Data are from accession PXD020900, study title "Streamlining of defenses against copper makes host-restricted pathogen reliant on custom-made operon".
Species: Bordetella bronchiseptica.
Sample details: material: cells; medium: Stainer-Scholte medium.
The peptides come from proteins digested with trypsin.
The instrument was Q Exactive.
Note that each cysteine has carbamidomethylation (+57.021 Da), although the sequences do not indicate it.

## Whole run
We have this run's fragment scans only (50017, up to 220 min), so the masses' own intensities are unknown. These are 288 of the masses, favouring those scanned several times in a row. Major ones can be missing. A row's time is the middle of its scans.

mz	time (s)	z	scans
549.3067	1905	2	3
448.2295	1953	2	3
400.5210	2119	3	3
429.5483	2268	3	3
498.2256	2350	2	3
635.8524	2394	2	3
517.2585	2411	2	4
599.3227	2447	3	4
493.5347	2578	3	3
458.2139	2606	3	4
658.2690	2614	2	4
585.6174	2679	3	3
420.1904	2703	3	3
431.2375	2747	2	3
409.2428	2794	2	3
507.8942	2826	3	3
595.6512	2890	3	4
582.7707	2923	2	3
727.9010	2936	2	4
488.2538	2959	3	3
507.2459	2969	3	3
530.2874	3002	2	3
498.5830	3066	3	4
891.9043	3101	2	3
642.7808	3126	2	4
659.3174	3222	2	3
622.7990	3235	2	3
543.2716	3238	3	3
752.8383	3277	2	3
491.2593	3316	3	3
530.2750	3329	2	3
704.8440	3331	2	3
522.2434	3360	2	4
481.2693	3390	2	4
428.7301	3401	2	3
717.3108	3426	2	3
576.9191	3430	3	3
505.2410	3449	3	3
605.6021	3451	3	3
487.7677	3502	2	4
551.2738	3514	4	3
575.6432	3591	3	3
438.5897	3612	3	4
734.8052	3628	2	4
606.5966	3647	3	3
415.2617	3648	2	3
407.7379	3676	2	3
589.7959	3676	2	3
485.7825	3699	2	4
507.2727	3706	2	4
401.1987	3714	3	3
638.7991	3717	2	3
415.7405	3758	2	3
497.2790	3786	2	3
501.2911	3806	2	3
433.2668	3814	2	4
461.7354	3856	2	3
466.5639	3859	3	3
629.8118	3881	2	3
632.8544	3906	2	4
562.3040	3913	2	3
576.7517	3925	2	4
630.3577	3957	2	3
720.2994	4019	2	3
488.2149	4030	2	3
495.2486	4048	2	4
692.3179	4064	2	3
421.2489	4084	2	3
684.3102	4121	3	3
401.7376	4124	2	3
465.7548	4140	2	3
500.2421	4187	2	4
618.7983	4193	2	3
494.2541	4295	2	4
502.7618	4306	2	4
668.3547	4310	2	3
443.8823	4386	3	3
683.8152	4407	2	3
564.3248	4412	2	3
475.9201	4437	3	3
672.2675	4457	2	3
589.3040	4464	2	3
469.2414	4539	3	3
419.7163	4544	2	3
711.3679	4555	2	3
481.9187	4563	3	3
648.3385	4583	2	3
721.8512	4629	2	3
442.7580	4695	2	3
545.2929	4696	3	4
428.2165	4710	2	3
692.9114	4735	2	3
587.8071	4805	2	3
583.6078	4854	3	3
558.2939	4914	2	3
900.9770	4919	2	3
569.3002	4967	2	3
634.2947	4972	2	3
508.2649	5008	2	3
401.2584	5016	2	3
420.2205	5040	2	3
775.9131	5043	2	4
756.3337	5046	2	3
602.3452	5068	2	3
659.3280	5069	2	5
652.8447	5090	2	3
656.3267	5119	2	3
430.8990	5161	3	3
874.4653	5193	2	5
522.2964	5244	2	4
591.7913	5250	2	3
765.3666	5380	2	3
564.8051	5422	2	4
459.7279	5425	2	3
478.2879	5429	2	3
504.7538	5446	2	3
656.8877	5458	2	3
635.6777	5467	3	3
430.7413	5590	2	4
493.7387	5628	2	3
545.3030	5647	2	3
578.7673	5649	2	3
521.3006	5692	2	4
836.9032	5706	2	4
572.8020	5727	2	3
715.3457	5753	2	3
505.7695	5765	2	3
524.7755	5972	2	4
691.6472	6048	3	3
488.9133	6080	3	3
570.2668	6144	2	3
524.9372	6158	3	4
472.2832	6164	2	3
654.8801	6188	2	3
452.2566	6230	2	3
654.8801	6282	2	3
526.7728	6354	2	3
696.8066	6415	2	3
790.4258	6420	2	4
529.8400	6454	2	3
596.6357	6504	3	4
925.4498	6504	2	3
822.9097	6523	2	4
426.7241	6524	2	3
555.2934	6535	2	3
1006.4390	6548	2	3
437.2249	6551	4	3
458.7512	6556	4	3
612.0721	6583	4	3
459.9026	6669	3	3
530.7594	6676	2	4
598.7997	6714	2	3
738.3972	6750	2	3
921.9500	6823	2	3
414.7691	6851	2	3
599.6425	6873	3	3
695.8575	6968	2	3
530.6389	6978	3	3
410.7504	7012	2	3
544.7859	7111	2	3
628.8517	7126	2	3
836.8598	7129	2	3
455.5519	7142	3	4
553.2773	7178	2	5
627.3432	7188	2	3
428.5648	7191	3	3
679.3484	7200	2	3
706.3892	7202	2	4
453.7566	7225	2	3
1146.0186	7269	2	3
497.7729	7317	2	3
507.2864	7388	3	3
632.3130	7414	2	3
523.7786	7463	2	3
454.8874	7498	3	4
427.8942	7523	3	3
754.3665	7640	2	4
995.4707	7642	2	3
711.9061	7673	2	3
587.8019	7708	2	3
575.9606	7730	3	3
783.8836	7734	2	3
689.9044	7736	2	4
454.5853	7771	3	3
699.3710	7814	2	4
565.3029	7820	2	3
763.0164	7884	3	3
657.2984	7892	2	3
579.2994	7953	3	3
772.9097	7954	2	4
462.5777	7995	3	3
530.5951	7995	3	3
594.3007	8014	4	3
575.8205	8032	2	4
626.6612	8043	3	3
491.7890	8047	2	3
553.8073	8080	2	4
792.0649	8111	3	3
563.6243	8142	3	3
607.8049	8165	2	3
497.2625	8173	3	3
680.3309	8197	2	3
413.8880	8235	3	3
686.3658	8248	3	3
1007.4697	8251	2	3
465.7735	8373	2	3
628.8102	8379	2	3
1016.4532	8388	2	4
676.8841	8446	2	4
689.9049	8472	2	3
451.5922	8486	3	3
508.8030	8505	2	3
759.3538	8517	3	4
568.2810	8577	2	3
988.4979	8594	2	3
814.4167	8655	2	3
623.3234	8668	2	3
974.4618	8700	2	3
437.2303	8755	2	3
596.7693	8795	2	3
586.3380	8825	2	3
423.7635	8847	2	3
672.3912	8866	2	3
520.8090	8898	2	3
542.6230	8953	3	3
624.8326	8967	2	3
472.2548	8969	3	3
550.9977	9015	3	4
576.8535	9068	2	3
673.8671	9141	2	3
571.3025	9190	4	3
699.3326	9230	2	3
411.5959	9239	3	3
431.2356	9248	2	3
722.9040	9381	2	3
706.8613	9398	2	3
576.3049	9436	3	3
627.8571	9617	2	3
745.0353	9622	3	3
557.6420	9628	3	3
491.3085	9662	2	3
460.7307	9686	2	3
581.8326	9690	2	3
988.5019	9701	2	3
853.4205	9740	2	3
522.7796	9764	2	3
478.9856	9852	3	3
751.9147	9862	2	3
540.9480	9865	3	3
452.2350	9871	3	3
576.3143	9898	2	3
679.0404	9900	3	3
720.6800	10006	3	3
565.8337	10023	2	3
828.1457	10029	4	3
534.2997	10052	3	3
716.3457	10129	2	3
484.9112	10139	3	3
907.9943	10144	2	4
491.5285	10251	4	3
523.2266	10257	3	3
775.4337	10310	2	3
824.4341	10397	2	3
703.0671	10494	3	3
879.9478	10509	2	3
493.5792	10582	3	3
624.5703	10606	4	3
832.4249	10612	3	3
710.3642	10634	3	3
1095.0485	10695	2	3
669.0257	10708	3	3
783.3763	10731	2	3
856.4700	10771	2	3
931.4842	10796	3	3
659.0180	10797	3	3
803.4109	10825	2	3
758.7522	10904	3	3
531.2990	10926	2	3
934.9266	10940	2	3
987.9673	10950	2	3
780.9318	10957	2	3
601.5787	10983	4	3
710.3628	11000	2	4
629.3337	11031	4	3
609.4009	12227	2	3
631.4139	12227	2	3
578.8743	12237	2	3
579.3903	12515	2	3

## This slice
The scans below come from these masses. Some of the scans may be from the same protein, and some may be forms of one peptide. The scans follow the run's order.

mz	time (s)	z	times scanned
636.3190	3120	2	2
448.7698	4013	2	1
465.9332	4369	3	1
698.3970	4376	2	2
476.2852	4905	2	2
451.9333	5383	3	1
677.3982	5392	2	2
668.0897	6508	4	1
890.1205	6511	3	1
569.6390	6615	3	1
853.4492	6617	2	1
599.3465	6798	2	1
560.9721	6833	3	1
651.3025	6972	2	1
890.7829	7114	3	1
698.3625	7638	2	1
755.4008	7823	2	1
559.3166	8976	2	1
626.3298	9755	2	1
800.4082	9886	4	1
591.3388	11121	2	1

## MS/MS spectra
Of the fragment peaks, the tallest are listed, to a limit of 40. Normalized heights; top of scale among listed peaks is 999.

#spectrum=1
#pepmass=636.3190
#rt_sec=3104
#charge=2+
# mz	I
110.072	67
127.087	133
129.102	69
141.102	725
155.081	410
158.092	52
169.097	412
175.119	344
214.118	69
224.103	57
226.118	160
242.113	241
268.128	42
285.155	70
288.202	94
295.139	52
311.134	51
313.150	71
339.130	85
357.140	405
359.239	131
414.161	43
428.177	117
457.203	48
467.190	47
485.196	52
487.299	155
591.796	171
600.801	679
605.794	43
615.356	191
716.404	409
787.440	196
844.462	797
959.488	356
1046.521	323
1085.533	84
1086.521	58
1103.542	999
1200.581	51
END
Potential peptides: {"APGSDGATQQALR": "99%"}
From: Luciferase family oxidoreductase, group 1 (L490_2844, A0ABR4RB86)
Explained peaks: int PG-CO = 127.087, a2 = 141.102, int PG = 155.081, y1-NH3 = 158.092, b2 = 169.097, y1 = 175.119, int PGS-H2O = 224.103, b3 = 226.118, int PGS = 242.113, a4 = 285.155, y2 = 288.202, b4-H2O = 295.139, b4 = 313.150, int PGSD = 357.140, y3 = 359.239, int PGSDG = 414.161, b5 = 428.177, a6 = 457.203, b6-H2O = 467.190, b6 = 485.196, y4 = 487.299, y12-H2O++ = 591.796, y12++ = 600.801, y5 = 615.356, y6 = 716.404, y7 = 787.440, y8 = 844.462, y9 = 959.488, y10 = 1046.521, y11-H2O = 1085.533, y11-NH3 = 1086.521, y11 = 1103.542

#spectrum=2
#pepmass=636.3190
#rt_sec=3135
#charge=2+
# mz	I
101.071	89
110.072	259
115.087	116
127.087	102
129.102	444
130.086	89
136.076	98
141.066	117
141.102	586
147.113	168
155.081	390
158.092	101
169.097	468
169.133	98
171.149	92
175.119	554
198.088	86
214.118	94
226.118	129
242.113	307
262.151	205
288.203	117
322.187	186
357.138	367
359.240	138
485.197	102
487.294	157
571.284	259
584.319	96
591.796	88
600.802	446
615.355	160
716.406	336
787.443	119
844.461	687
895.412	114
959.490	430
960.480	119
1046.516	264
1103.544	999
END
The same precursor as scan 1. Recurring here: that scan's y5, y6, y7, y8, y9, y10, y11 and y12++.
Potential peptides: {"APGSDGATQQALR": "99%"}
From: Luciferase family oxidoreductase, group 1 (L490_2844, A0ABR4RB86)
Explained peaks: imm Q = 101.071, int PG-CO = 127.087, a2 = 141.102, int PG = 155.081, y1-NH3 = 158.092, b2 = 169.097, y1 = 175.119, b3 = 226.118, int PGS = 242.113, y2 = 288.203, int PGSD = 357.138, y3 = 359.240, b6 = 485.197, y4 = 487.294, y12-H2O++ = 591.796, y12++ = 600.802, y5 = 615.355, y6 = 716.406, y7 = 787.443, y8 = 844.461, y9 = 959.490, y10 = 1046.516, y11 = 1103.544

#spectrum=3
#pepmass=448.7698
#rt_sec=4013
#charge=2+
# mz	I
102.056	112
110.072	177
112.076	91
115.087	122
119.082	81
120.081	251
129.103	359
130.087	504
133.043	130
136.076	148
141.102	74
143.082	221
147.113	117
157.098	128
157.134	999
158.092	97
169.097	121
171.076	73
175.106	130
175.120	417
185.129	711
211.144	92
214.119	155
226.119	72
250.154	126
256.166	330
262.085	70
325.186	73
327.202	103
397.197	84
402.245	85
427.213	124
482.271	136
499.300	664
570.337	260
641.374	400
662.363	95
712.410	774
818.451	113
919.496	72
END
Potential peptides: {"ALAAAPAGVR": "99%"}
From: Threonylcarbamoyl-AMP synthase (L490_1188, A0ABR4R838)
Explained peaks: int AA-CO = 115.087, int GV-CO = 129.103, int AP-CO = 141.102, int AA = 143.082, int GV = 157.098, a2 = 157.134, y1-NH3 = 158.092, int AP = 169.097, y1 = 175.120, b2 = 185.129, int AAA = 214.119, int PAG = 226.119, y5++ = 250.154, b3 = 256.166, int PAGV = 325.186, b4 = 327.202, y4 = 402.245, y5-NH3 = 482.271, y5 = 499.300, y6 = 570.337, y7 = 641.374, y8 = 712.410

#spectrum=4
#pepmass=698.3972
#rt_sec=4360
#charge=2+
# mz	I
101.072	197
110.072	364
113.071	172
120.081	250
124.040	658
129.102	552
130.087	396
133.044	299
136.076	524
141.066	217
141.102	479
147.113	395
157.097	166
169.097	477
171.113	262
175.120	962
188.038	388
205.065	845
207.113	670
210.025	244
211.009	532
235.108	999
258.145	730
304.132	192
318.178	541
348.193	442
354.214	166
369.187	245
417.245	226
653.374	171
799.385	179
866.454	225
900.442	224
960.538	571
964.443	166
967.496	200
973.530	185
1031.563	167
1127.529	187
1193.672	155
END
Potential peptides: {"AYLAPARPGQPVR": "90%"}
From: Luciferase family oxidoreductase, group 1 (L490_2844, A0ABR4RB86)
Explained peaks: imm Q = 101.072, imm Y = 136.076, y1 = 175.120, a2 = 207.113, b2 = 235.108, b3 = 348.193, y3-NH3 = 354.214, y6 = 653.374, y9-NH3 = 960.538, y10-NH3 = 1031.563
Probable co-eluting peptide: GM(ox)VQGM(ox)DDIVGGGK (2+), giving y1 = 147.113, b2 = 205.065, b3 = 304.132, y4 = 318.178, y5 = 417.245, y10 = 964.443

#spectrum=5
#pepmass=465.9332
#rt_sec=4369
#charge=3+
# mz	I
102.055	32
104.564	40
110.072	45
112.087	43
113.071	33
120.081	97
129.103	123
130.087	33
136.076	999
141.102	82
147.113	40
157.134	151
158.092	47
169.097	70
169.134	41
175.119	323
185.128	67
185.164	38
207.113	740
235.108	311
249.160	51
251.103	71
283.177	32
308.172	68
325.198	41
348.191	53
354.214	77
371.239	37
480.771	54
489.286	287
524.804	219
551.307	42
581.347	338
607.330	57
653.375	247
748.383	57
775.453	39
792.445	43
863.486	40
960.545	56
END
The same neutral mass as scan 4, at another charge and at about the same time. Shared peaks include scan 4's b2, b3, y1 and y6.
Potential peptides: {"AYLAPARPGQPVR": "99%"}
From: Luciferase family oxidoreductase, group 1 (L490_2844, A0ABR4RB86)
Explained peaks: imm R-NH3 = 112.087, imm Y = 136.076, int AP-CO = 141.102, int LA-CO = 157.134, y1-NH3 = 158.092, int AP = 169.097, y1 = 175.119, int LA = 185.128, a2 = 207.113, b2 = 235.108, int PAR = 325.198, b3 = 348.191, y3-NH3 = 354.214, y3 = 371.239, y9-NH3++ = 480.771, y9++ = 489.286, y10++ = 524.804, y11++ = 581.347, int PARPGQ = 607.330, y6 = 653.375, y7-NH3 = 792.445, y8-NH3 = 863.486, y9-NH3 = 960.545

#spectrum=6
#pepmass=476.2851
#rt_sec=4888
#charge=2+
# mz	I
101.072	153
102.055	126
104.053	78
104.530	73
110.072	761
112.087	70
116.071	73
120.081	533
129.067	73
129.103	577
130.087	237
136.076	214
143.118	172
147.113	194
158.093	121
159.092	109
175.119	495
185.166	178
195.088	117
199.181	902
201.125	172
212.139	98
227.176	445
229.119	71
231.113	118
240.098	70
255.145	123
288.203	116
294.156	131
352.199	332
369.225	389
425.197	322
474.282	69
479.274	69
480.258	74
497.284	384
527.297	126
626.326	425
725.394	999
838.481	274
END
Potential peptides: {"ILVEQPPR": "99%"}
From: Threonylcarbamoyl-AMP synthase (L490_1188, A0ABR4R838)
Explained peaks: imm Q = 101.072, imm E = 102.055, imm R-NH3 = 112.087, y1-NH3 = 158.093, y1 = 175.119, a2 = 199.181, int VE-CO = 201.125, b2 = 227.176, int VE = 229.119, y2-NH3 = 255.145, y3-NH3 = 352.199, y3 = 369.225, y4-H2O = 479.274, y4-NH3 = 480.258, y4 = 497.284, y5 = 626.326, y6 = 725.394, y7 = 838.481

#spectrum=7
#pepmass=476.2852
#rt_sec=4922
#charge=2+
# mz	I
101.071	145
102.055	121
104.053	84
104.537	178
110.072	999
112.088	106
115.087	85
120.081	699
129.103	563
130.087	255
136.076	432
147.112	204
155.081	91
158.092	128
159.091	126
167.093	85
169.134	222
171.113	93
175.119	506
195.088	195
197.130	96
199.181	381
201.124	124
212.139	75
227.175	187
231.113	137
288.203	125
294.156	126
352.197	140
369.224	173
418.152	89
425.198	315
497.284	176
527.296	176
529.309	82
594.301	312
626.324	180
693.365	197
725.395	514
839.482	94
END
The same precursor as scan 6. The peaks in common include that scan's b2, y1, y3, y4, y5 and y6.
Potential peptides: {"ILVEQPPR": "99%"}
From: Threonylcarbamoyl-AMP synthase (L490_1188, A0ABR4R838)
Explained peaks: imm Q = 101.071, imm E = 102.055, imm R-NH3 = 112.088, y1-NH3 = 158.092, y1 = 175.119, a2 = 199.181, b2 = 227.175, y3-NH3 = 352.197, y3 = 369.224, y4 = 497.284, y5 = 626.324, y6 = 725.395

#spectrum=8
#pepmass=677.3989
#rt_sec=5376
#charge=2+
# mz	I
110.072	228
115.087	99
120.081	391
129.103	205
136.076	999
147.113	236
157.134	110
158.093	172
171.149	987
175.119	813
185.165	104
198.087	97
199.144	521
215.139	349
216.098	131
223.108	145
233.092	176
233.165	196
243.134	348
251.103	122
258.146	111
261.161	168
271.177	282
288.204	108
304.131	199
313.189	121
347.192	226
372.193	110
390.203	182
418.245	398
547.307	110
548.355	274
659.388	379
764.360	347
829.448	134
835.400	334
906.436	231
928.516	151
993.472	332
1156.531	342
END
Potential peptides: {"LGAAIVGGPDTVKR": "90%"}
From: Luciferase family oxidoreductase, group 1 (L490_2844, A0ABR4RB86)
Explained peaks: y1-NH3 = 158.093, y1 = 175.119, b4 = 313.189, y8 = 829.448, y9 = 928.516
Probable co-eluting peptide: VVYSAAGCSIAEK (2+), giving y1 = 147.113, b2 = 199.144, y3 = 347.192, y5 = 547.307, y7 = 764.360, y8 = 835.400, y9 = 906.436, y10 = 993.472, y11 = 1156.531

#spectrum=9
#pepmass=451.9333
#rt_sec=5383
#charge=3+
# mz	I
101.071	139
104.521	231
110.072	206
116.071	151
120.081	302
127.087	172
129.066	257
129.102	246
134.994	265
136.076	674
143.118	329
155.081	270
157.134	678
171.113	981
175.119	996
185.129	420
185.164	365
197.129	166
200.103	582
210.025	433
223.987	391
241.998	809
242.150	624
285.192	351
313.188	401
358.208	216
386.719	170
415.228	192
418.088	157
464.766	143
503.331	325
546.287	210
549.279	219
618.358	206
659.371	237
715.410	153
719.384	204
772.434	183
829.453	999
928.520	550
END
The same neutral mass as scan 8, at another charge and at about the same time. The peaks in common include scan 8's b4, y1, y8 and y9.
Potential peptides: {"LGAAIVGGPDTVKR": "99%"}
From: Luciferase family oxidoreductase, group 1 (L490_2844, A0ABR4RB86)
Explained peaks: int GA-CO = 101.071, int GP-CO = 127.087, int GA = 129.066, a2 = 143.118, int GP = 155.081, int AI-CO = 157.134, b2 = 171.113, y1 = 175.119, int AI = 185.129, int GAA = 200.103, b3 = 242.150, a4 = 285.192, b4 = 313.188, y6++ = 358.208, y7++ = 386.719, y8++ = 415.228, y9++ = 464.766, y4 = 503.331, y5 = 618.358, y6 = 715.410, y7 = 772.434, y8 = 829.453, y9 = 928.520

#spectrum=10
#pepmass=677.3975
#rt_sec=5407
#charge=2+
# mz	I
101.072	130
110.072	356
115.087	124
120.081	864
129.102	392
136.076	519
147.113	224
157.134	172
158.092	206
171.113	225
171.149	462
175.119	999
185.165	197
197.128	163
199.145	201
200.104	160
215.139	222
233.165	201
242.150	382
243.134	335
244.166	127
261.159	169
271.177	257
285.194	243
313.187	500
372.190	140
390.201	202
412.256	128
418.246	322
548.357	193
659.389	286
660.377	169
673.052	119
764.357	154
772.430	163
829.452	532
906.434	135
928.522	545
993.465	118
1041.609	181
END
The same neutral mass as scan 9, in a different charge state and at about the same time. The peaks in common include that scan's b2, b3, b4, y1, y7, y8 and y9.
Potential peptides: {"LGAAIVGGPDTVKR": "99%"}
From: Luciferase family oxidoreductase, group 1 (L490_2844, A0ABR4RB86)
Explained peaks: y1-NH3 = 158.092, b2 = 171.113, y1 = 175.119, int GAA = 200.104, b3 = 242.150, a4 = 285.194, b4 = 313.187, y7 = 772.430, y8 = 829.452, y9 = 928.522, y10 = 1041.609

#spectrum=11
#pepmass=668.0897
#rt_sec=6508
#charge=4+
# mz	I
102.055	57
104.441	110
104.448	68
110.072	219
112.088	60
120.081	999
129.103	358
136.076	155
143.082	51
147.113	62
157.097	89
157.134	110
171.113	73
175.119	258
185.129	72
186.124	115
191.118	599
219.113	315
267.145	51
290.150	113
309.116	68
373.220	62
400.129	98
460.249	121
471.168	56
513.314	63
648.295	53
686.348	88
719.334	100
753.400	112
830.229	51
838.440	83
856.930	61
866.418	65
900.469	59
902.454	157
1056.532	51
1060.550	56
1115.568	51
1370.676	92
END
Potential peptides: {"AFAAGKPNGQGGVAAPSANTFGHVSPTR selected as M+2": "65%", "AFAAGKPN(deam)GQGGVAAPSANTFGHVSPTR selected as M+1": "20%"}
From: Threonylcarbamoyl-AMP synthase (L490_1188, A0ABR4R838)
Explained peaks (top candidate): imm H = 110.072, imm R-NH3 = 112.088, imm F = 120.081, int GV-CO = 129.103, int AA = 143.082, int GV = 157.097, int VA = 171.113, y1 = 175.119, int GK = 186.124, a2 = 191.118, b2 = 219.113, b3 = 290.150, y3 = 373.220, y4 = 460.249, y7 = 753.400, y8 = 900.469, b12 = 1056.532, y10 = 1115.568, y13 = 1370.676

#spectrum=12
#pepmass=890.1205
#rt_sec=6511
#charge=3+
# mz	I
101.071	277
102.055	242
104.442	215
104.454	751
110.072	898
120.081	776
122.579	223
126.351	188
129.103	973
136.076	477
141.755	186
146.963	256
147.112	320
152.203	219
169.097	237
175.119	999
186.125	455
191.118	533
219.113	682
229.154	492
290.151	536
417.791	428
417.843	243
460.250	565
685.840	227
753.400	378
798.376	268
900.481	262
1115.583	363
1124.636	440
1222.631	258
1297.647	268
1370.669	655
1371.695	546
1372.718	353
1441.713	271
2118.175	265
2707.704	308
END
Potential peptides: {"AFAAGKPNGQGGVAAPSANTFGHVSPTR selected as M+1": "90%"}
From: Threonylcarbamoyl-AMP synthase (L490_1188, A0ABR4R838)
Explained peaks: imm Q = 101.071, imm H = 110.072, imm F = 120.081, int AP = 169.097, y1 = 175.119, int GK = 186.125, a2 = 191.118, b2 = 219.113, b3 = 290.151, y4 = 460.250, y13++ = 685.840, y7 = 753.400, y8 = 900.481, b15 = 1297.647, y13 = 1370.669, y14 = 1441.713

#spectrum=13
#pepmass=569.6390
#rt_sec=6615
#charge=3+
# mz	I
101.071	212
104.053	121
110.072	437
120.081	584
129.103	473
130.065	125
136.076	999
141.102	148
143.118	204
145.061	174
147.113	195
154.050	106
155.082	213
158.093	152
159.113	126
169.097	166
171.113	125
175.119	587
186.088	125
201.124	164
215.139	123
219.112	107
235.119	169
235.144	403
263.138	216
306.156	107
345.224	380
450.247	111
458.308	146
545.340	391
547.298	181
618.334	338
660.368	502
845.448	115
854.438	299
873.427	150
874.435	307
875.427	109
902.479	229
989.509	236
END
Potential peptides: {"APHIGAAVSGGQDSIGIR selected as M+1": "99%"}
From: Threonylcarbamoyl-AMP synthase (L490_1188, A0ABR4R838)
Explained peaks: imm Q = 101.071, imm H = 110.072, a2 = 141.102, int IG-CO = 143.118, int SG = 145.061, y1-NH3 = 158.093, b2 = 169.097, int IG = 171.113, y1 = 175.119, int GQ = 186.088, int SI = 201.124, int PH = 235.119, b3 = 306.156, y3 = 345.224, y4 = 458.308, y5 = 545.340, b6 = 547.298, b7 = 618.334, y6 = 660.368, y8 = 845.448, y10 = 989.509

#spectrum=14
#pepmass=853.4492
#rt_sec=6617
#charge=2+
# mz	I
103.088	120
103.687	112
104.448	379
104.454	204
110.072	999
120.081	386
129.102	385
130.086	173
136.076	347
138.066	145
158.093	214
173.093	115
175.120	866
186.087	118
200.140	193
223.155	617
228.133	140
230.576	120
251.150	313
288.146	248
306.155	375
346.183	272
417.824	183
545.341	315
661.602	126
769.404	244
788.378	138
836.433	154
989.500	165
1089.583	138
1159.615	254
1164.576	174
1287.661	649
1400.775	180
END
Potential peptides: {"APHIGAAVSGGQDSIGIR": "90%"}
From: Threonylcarbamoyl-AMP synthase (L490_1188, A0ABR4R838)
Explained peaks: imm H = 110.072, y1-NH3 = 158.093, y1 = 175.120, int GQ = 186.087, int HI-CO = 223.155, int HI = 251.150, b3-H2O = 288.146, b3 = 306.155, y5 = 545.341, y16++ = 769.404, y10 = 989.500, y12 = 1159.615, y14 = 1287.661, y15 = 1400.775

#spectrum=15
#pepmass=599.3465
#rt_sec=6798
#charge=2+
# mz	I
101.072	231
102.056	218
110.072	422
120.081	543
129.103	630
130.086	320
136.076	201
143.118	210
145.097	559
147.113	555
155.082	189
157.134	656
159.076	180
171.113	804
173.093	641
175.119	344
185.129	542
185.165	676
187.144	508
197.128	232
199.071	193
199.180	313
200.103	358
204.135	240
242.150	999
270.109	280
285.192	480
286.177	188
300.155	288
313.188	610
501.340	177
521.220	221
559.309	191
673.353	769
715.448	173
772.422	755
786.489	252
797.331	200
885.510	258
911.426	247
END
Against scan 9, this peptide measures about 156.10 Da lighter. Shared peaks include that scan's b2, b3 and b4. Moved by the same mass: scan 9's y6 to 559.309 (y5 here), y8 to 673.353 (y7 here), y9 to 772.422 (y8 here).
Potential peptides: {"LGAAIVGGPDTVK": "99%"}
From: Luciferase family oxidoreductase, group 1 (L490_2844, A0ABR4RB86)
Explained peaks: y1-H2O = 129.103, y1-NH3 = 130.086, a2 = 143.118, y1 = 147.113, b2 = 171.113, int GAA = 200.103, b3 = 242.150, int GPD = 270.109, a4 = 285.192, y6-NH3++ = 300.155, b4 = 313.188, y5 = 559.309, y7 = 673.353, y8 = 772.422, y9 = 885.510

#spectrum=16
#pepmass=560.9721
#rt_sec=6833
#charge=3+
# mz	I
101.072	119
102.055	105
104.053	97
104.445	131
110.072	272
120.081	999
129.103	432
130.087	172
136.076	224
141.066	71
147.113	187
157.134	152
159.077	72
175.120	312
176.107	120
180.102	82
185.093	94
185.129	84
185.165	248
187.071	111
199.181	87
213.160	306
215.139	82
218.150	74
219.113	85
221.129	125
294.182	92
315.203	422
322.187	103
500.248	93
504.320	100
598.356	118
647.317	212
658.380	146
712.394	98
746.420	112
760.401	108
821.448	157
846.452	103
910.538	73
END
Potential peptides: {"ERDVFLTTEFKPAK": "90%"}
From: N-acetyltransferase YedL (L490_0294, A0ABR4R872)
Explained peaks: a1 = 102.055, imm F = 120.081, y1-H2O = 129.103, y1-NH3 = 130.087, y1 = 147.113, y2 = 218.150, y3 = 315.203, b4 = 500.248, b5 = 647.317, b6 = 760.401

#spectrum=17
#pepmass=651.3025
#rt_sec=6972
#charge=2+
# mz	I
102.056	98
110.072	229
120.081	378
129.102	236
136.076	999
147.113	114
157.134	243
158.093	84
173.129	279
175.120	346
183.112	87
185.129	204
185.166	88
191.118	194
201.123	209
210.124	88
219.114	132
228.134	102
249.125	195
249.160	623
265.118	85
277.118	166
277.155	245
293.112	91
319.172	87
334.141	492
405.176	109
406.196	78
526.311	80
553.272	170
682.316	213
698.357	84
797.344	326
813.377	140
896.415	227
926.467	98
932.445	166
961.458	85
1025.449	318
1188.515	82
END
Potential peptides: {"LYEVDESGSFR": "99%"}
From: N-acetyltransferase YedL (L490_0294, A0ABR4R872)
Explained peaks: imm E = 102.056, imm F = 120.081, imm Y = 136.076, y1-NH3 = 158.093, y1 = 175.120, a2 = 249.160, int YE-CO = 265.118, b2 = 277.155, int YE = 293.112, b3 = 406.196, y5 = 553.272, y6 = 682.316, y7 = 797.344, y8 = 896.415, y9 = 1025.449, y10 = 1188.515

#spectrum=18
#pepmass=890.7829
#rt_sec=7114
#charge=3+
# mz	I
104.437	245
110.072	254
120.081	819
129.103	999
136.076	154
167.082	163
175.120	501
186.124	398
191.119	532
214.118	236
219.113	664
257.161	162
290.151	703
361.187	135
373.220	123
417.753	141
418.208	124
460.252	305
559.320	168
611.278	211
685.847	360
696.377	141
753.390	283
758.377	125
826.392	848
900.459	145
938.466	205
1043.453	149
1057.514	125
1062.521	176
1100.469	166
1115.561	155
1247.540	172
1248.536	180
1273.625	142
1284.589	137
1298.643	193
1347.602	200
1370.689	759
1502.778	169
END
Potential peptides: {"AFAAGKPN(deam)GQGGVAAPSANTFGHVSPTR selected as M+2": "90%"}
From: Threonylcarbamoyl-AMP synthase (L490_1188, A0ABR4R838)
Explained peaks: imm H = 110.072, imm F = 120.081, y1 = 175.120, int GK = 186.124, a2 = 191.119, int GGV = 214.118, b2 = 219.113, int AGK = 257.161, b3 = 290.151, b4 = 361.187, y3 = 373.220, b5 = 418.208, y4 = 460.252, y5 = 559.320, y13++ = 685.847, y6 = 696.377, y7 = 753.390, b8 = 758.377, y8 = 900.459, b12 = 1057.514, y10 = 1115.561, y12 = 1273.625, b15 = 1298.643, y13 = 1370.689

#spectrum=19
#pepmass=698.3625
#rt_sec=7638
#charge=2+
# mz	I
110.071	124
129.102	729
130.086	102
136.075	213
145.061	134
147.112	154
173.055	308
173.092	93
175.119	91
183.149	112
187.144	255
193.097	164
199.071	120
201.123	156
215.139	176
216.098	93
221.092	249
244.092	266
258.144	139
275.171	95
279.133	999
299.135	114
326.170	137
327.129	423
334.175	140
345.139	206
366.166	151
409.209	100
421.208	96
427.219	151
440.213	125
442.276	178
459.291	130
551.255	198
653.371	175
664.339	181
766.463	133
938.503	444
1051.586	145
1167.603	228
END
Potential peptides: {"IESSTIENIAYR": "35%"}
From: Glycerol-3-phosphate regulon repressor (glpR, A0ABR4RBP0), if the peptide is right
Explained peaks: imm Y = 136.075, y1 = 175.119, a2 = 215.139

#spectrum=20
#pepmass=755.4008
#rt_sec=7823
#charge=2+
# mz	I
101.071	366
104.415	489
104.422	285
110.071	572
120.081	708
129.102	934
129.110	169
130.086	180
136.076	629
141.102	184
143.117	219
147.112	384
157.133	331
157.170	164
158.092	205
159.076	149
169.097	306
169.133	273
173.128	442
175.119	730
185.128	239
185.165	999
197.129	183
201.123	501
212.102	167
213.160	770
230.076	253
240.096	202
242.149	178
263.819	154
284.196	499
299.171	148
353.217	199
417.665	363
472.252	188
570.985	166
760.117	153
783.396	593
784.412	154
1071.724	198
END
Potential peptides: unidentified

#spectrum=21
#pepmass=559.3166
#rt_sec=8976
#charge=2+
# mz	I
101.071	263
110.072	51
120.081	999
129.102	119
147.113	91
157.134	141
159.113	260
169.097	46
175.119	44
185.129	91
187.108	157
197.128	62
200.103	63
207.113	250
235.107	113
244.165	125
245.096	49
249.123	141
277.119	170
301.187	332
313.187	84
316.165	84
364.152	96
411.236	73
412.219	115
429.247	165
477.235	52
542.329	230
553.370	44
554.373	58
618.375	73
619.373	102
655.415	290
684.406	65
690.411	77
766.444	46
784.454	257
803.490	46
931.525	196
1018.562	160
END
Potential peptides: {"VSFEIIQGPK": "99%"}
From: Cold-shock DNA-binding domain protein (L490_1813, A0ABR4RD74)
Explained peaks: imm Q = 101.071, imm F = 120.081, y1-H2O = 129.102, y1 = 147.113, a2 = 159.113, b2-H2O = 169.097, b2 = 187.108, int SF-CO = 207.113, int SF = 235.107, y2 = 244.165, int FE-CO = 249.123, int FE = 277.119, y3 = 301.187, b3-H2O = 316.165, int SFE = 364.152, y4-H2O = 411.236, y4-NH3 = 412.219, y4 = 429.247, int SFEI = 477.235, y5 = 542.329, y6 = 655.415, y7-H2O = 766.444, y7 = 784.454, y8 = 931.525, y9 = 1018.562

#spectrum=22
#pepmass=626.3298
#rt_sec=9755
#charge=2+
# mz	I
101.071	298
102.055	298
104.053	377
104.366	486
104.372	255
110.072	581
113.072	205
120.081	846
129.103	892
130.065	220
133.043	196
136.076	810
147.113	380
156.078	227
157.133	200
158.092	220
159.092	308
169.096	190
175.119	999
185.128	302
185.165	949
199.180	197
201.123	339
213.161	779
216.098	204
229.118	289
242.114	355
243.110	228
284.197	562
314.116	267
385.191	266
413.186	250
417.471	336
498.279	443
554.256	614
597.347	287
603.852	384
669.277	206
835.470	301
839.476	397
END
Potential peptides: {"(pyro)-QAMVELVHVSR": "99%"}
From: Glycerol-3-phosphate regulon repressor (glpR, A0ABR4RBP0)
Explained peaks: imm Q = 101.071, imm E = 102.055, imm M = 104.053, imm H = 110.072, y1-NH3 = 158.092, y1 = 175.119, b3 = 314.116, a4 = 385.191, b4 = 413.186, y4 = 498.279, y5 = 597.347, y7 = 839.476

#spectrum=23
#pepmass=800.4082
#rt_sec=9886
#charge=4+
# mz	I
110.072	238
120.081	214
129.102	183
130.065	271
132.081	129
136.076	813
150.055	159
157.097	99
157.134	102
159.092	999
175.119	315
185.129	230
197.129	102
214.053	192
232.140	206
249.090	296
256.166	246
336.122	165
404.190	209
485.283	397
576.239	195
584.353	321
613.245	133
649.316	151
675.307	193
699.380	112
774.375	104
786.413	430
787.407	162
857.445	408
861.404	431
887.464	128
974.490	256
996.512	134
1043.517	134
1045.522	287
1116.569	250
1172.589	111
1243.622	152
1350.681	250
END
Potential peptides: {"GRPSNHPVIVHIAPEGDVDYWASDVPAAAR selected as M+2": "90%"}
From: Threonylcarbamoyl-AMP synthase (L490_1188, A0ABR4R838)
Explained peaks: imm H = 110.072, imm Y = 136.076, int IA-CO = 157.134, imm W = 159.092, y1 = 175.119, int IA = 185.129, int PV = 197.129, y5 = 485.283, y6 = 584.353, int PEGDVD = 613.245, b6 = 649.316, y7 = 699.380, y8 = 786.413, y9 = 857.445, y16++ = 861.404, y10 = 1043.517

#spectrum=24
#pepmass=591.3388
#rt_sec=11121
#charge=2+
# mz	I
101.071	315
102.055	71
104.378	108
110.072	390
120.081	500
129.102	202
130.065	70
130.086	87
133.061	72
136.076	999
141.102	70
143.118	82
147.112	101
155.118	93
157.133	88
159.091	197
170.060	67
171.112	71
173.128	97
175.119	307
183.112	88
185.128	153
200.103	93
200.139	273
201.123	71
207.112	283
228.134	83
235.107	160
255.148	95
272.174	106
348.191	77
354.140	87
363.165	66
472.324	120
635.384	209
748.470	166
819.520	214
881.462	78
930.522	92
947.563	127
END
Potential peptides: {"YAQALYALLR": "99%"}
From: Threonylcarbamoyl-AMP synthase (L490_1188, A0ABR4R838)
Explained peaks: imm Q = 101.071, imm Y = 136.076, int AL-CO = 157.133, y1 = 175.119, int AL = 185.128, int AQ = 200.103, a2 = 207.112, b2 = 235.107, int ALY = 348.191, b3 = 363.165, y4 = 472.324, y5 = 635.384, y6 = 748.470, y8 = 947.563

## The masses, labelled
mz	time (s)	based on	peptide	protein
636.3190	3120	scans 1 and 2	APGSDGATQQALR	Luciferase family oxidoreductase, group 1 (A0ABR4RB86)
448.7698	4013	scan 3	ALAAAPAGVR	Threonylcarbamoyl-AMP synthase (A0ABR4R838)
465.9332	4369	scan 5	AYLAPARPGQPVR	Luciferase family oxidoreductase, group 1 (A0ABR4RB86)
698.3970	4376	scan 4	AYLAPARPGQPVR	Luciferase family oxidoreductase, group 1 (A0ABR4RB86)
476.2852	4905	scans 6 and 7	ILVEQPPR	Threonylcarbamoyl-AMP synthase (A0ABR4R838)
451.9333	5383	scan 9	LGAAIVGGPDTVKR	Luciferase family oxidoreductase, group 1 (A0ABR4RB86)
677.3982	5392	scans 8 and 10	LGAAIVGGPDTVKR	Luciferase family oxidoreductase, group 1 (A0ABR4RB86)
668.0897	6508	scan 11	AFAAGKPNGQGGVAAPSANTFGHVSPTR selected as M+2 (uncertain)	Threonylcarbamoyl-AMP synthase (A0ABR4R838)
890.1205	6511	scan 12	AFAAGKPNGQGGVAAPSANTFGHVSPTR selected as M+1	Threonylcarbamoyl-AMP synthase (A0ABR4R838)
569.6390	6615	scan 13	APHIGAAVSGGQDSIGIR selected as M+1	Threonylcarbamoyl-AMP synthase (A0ABR4R838)
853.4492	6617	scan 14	APHIGAAVSGGQDSIGIR	Threonylcarbamoyl-AMP synthase (A0ABR4R838)
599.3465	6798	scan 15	LGAAIVGGPDTVK	Luciferase family oxidoreductase, group 1 (A0ABR4RB86)
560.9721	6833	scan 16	ERDVFLTTEFKPAK	N-acetyltransferase YedL (A0ABR4R872)
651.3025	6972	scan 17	LYEVDESGSFR	N-acetyltransferase YedL (A0ABR4R872)
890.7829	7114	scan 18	AFAAGKPN(deam)GQGGVAAPSANTFGHVSPTR selected as M+2	Threonylcarbamoyl-AMP synthase (A0ABR4R838)
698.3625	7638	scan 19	IESSTIENIAYR (only a guess)	glpR, if the peptide is right
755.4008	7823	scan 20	unknown	-
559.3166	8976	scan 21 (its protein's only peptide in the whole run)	VSFEIIQGPK	Cold-shock DNA-binding domain protein (A0ABR4RD74) (rests on one peptide)
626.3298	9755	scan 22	(pyro)-QAMVELVHVSR	glpR
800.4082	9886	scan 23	GRPSNHPVIVHIAPEGDVDYWASDVPAAAR selected as M+2	Threonylcarbamoyl-AMP synthase (A0ABR4R838)
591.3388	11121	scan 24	YAQALYALLR	Threonylcarbamoyl-AMP synthase (A0ABR4R838)

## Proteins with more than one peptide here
- Scans 1, 2, 4, 5, 8, 9, 10 and 15: 4 peptides of Luciferase family oxidoreductase, group 1 (L490_2844, A0ABR4RB86). These scans cover residues 114-126, 144-156 and 279-292 of its 341 residues.
- Scans 3, 6, 7, 11, 12, 13, 14, 18, 23 and 24: 6 peptides of Threonylcarbamoyl-AMP synthase (L490_1188, A0ABR4R838). These scans cover residues 49-78, 96-113, 126-153, 253-262, 291-300 and 310-317 of its 345 residues.
- Scans 16 and 17: 2 peptides of N-acetyltransferase YedL (L490_0294, A0ABR4R872). These scans cover residues 43-56 and 111-121 of its 192 residues.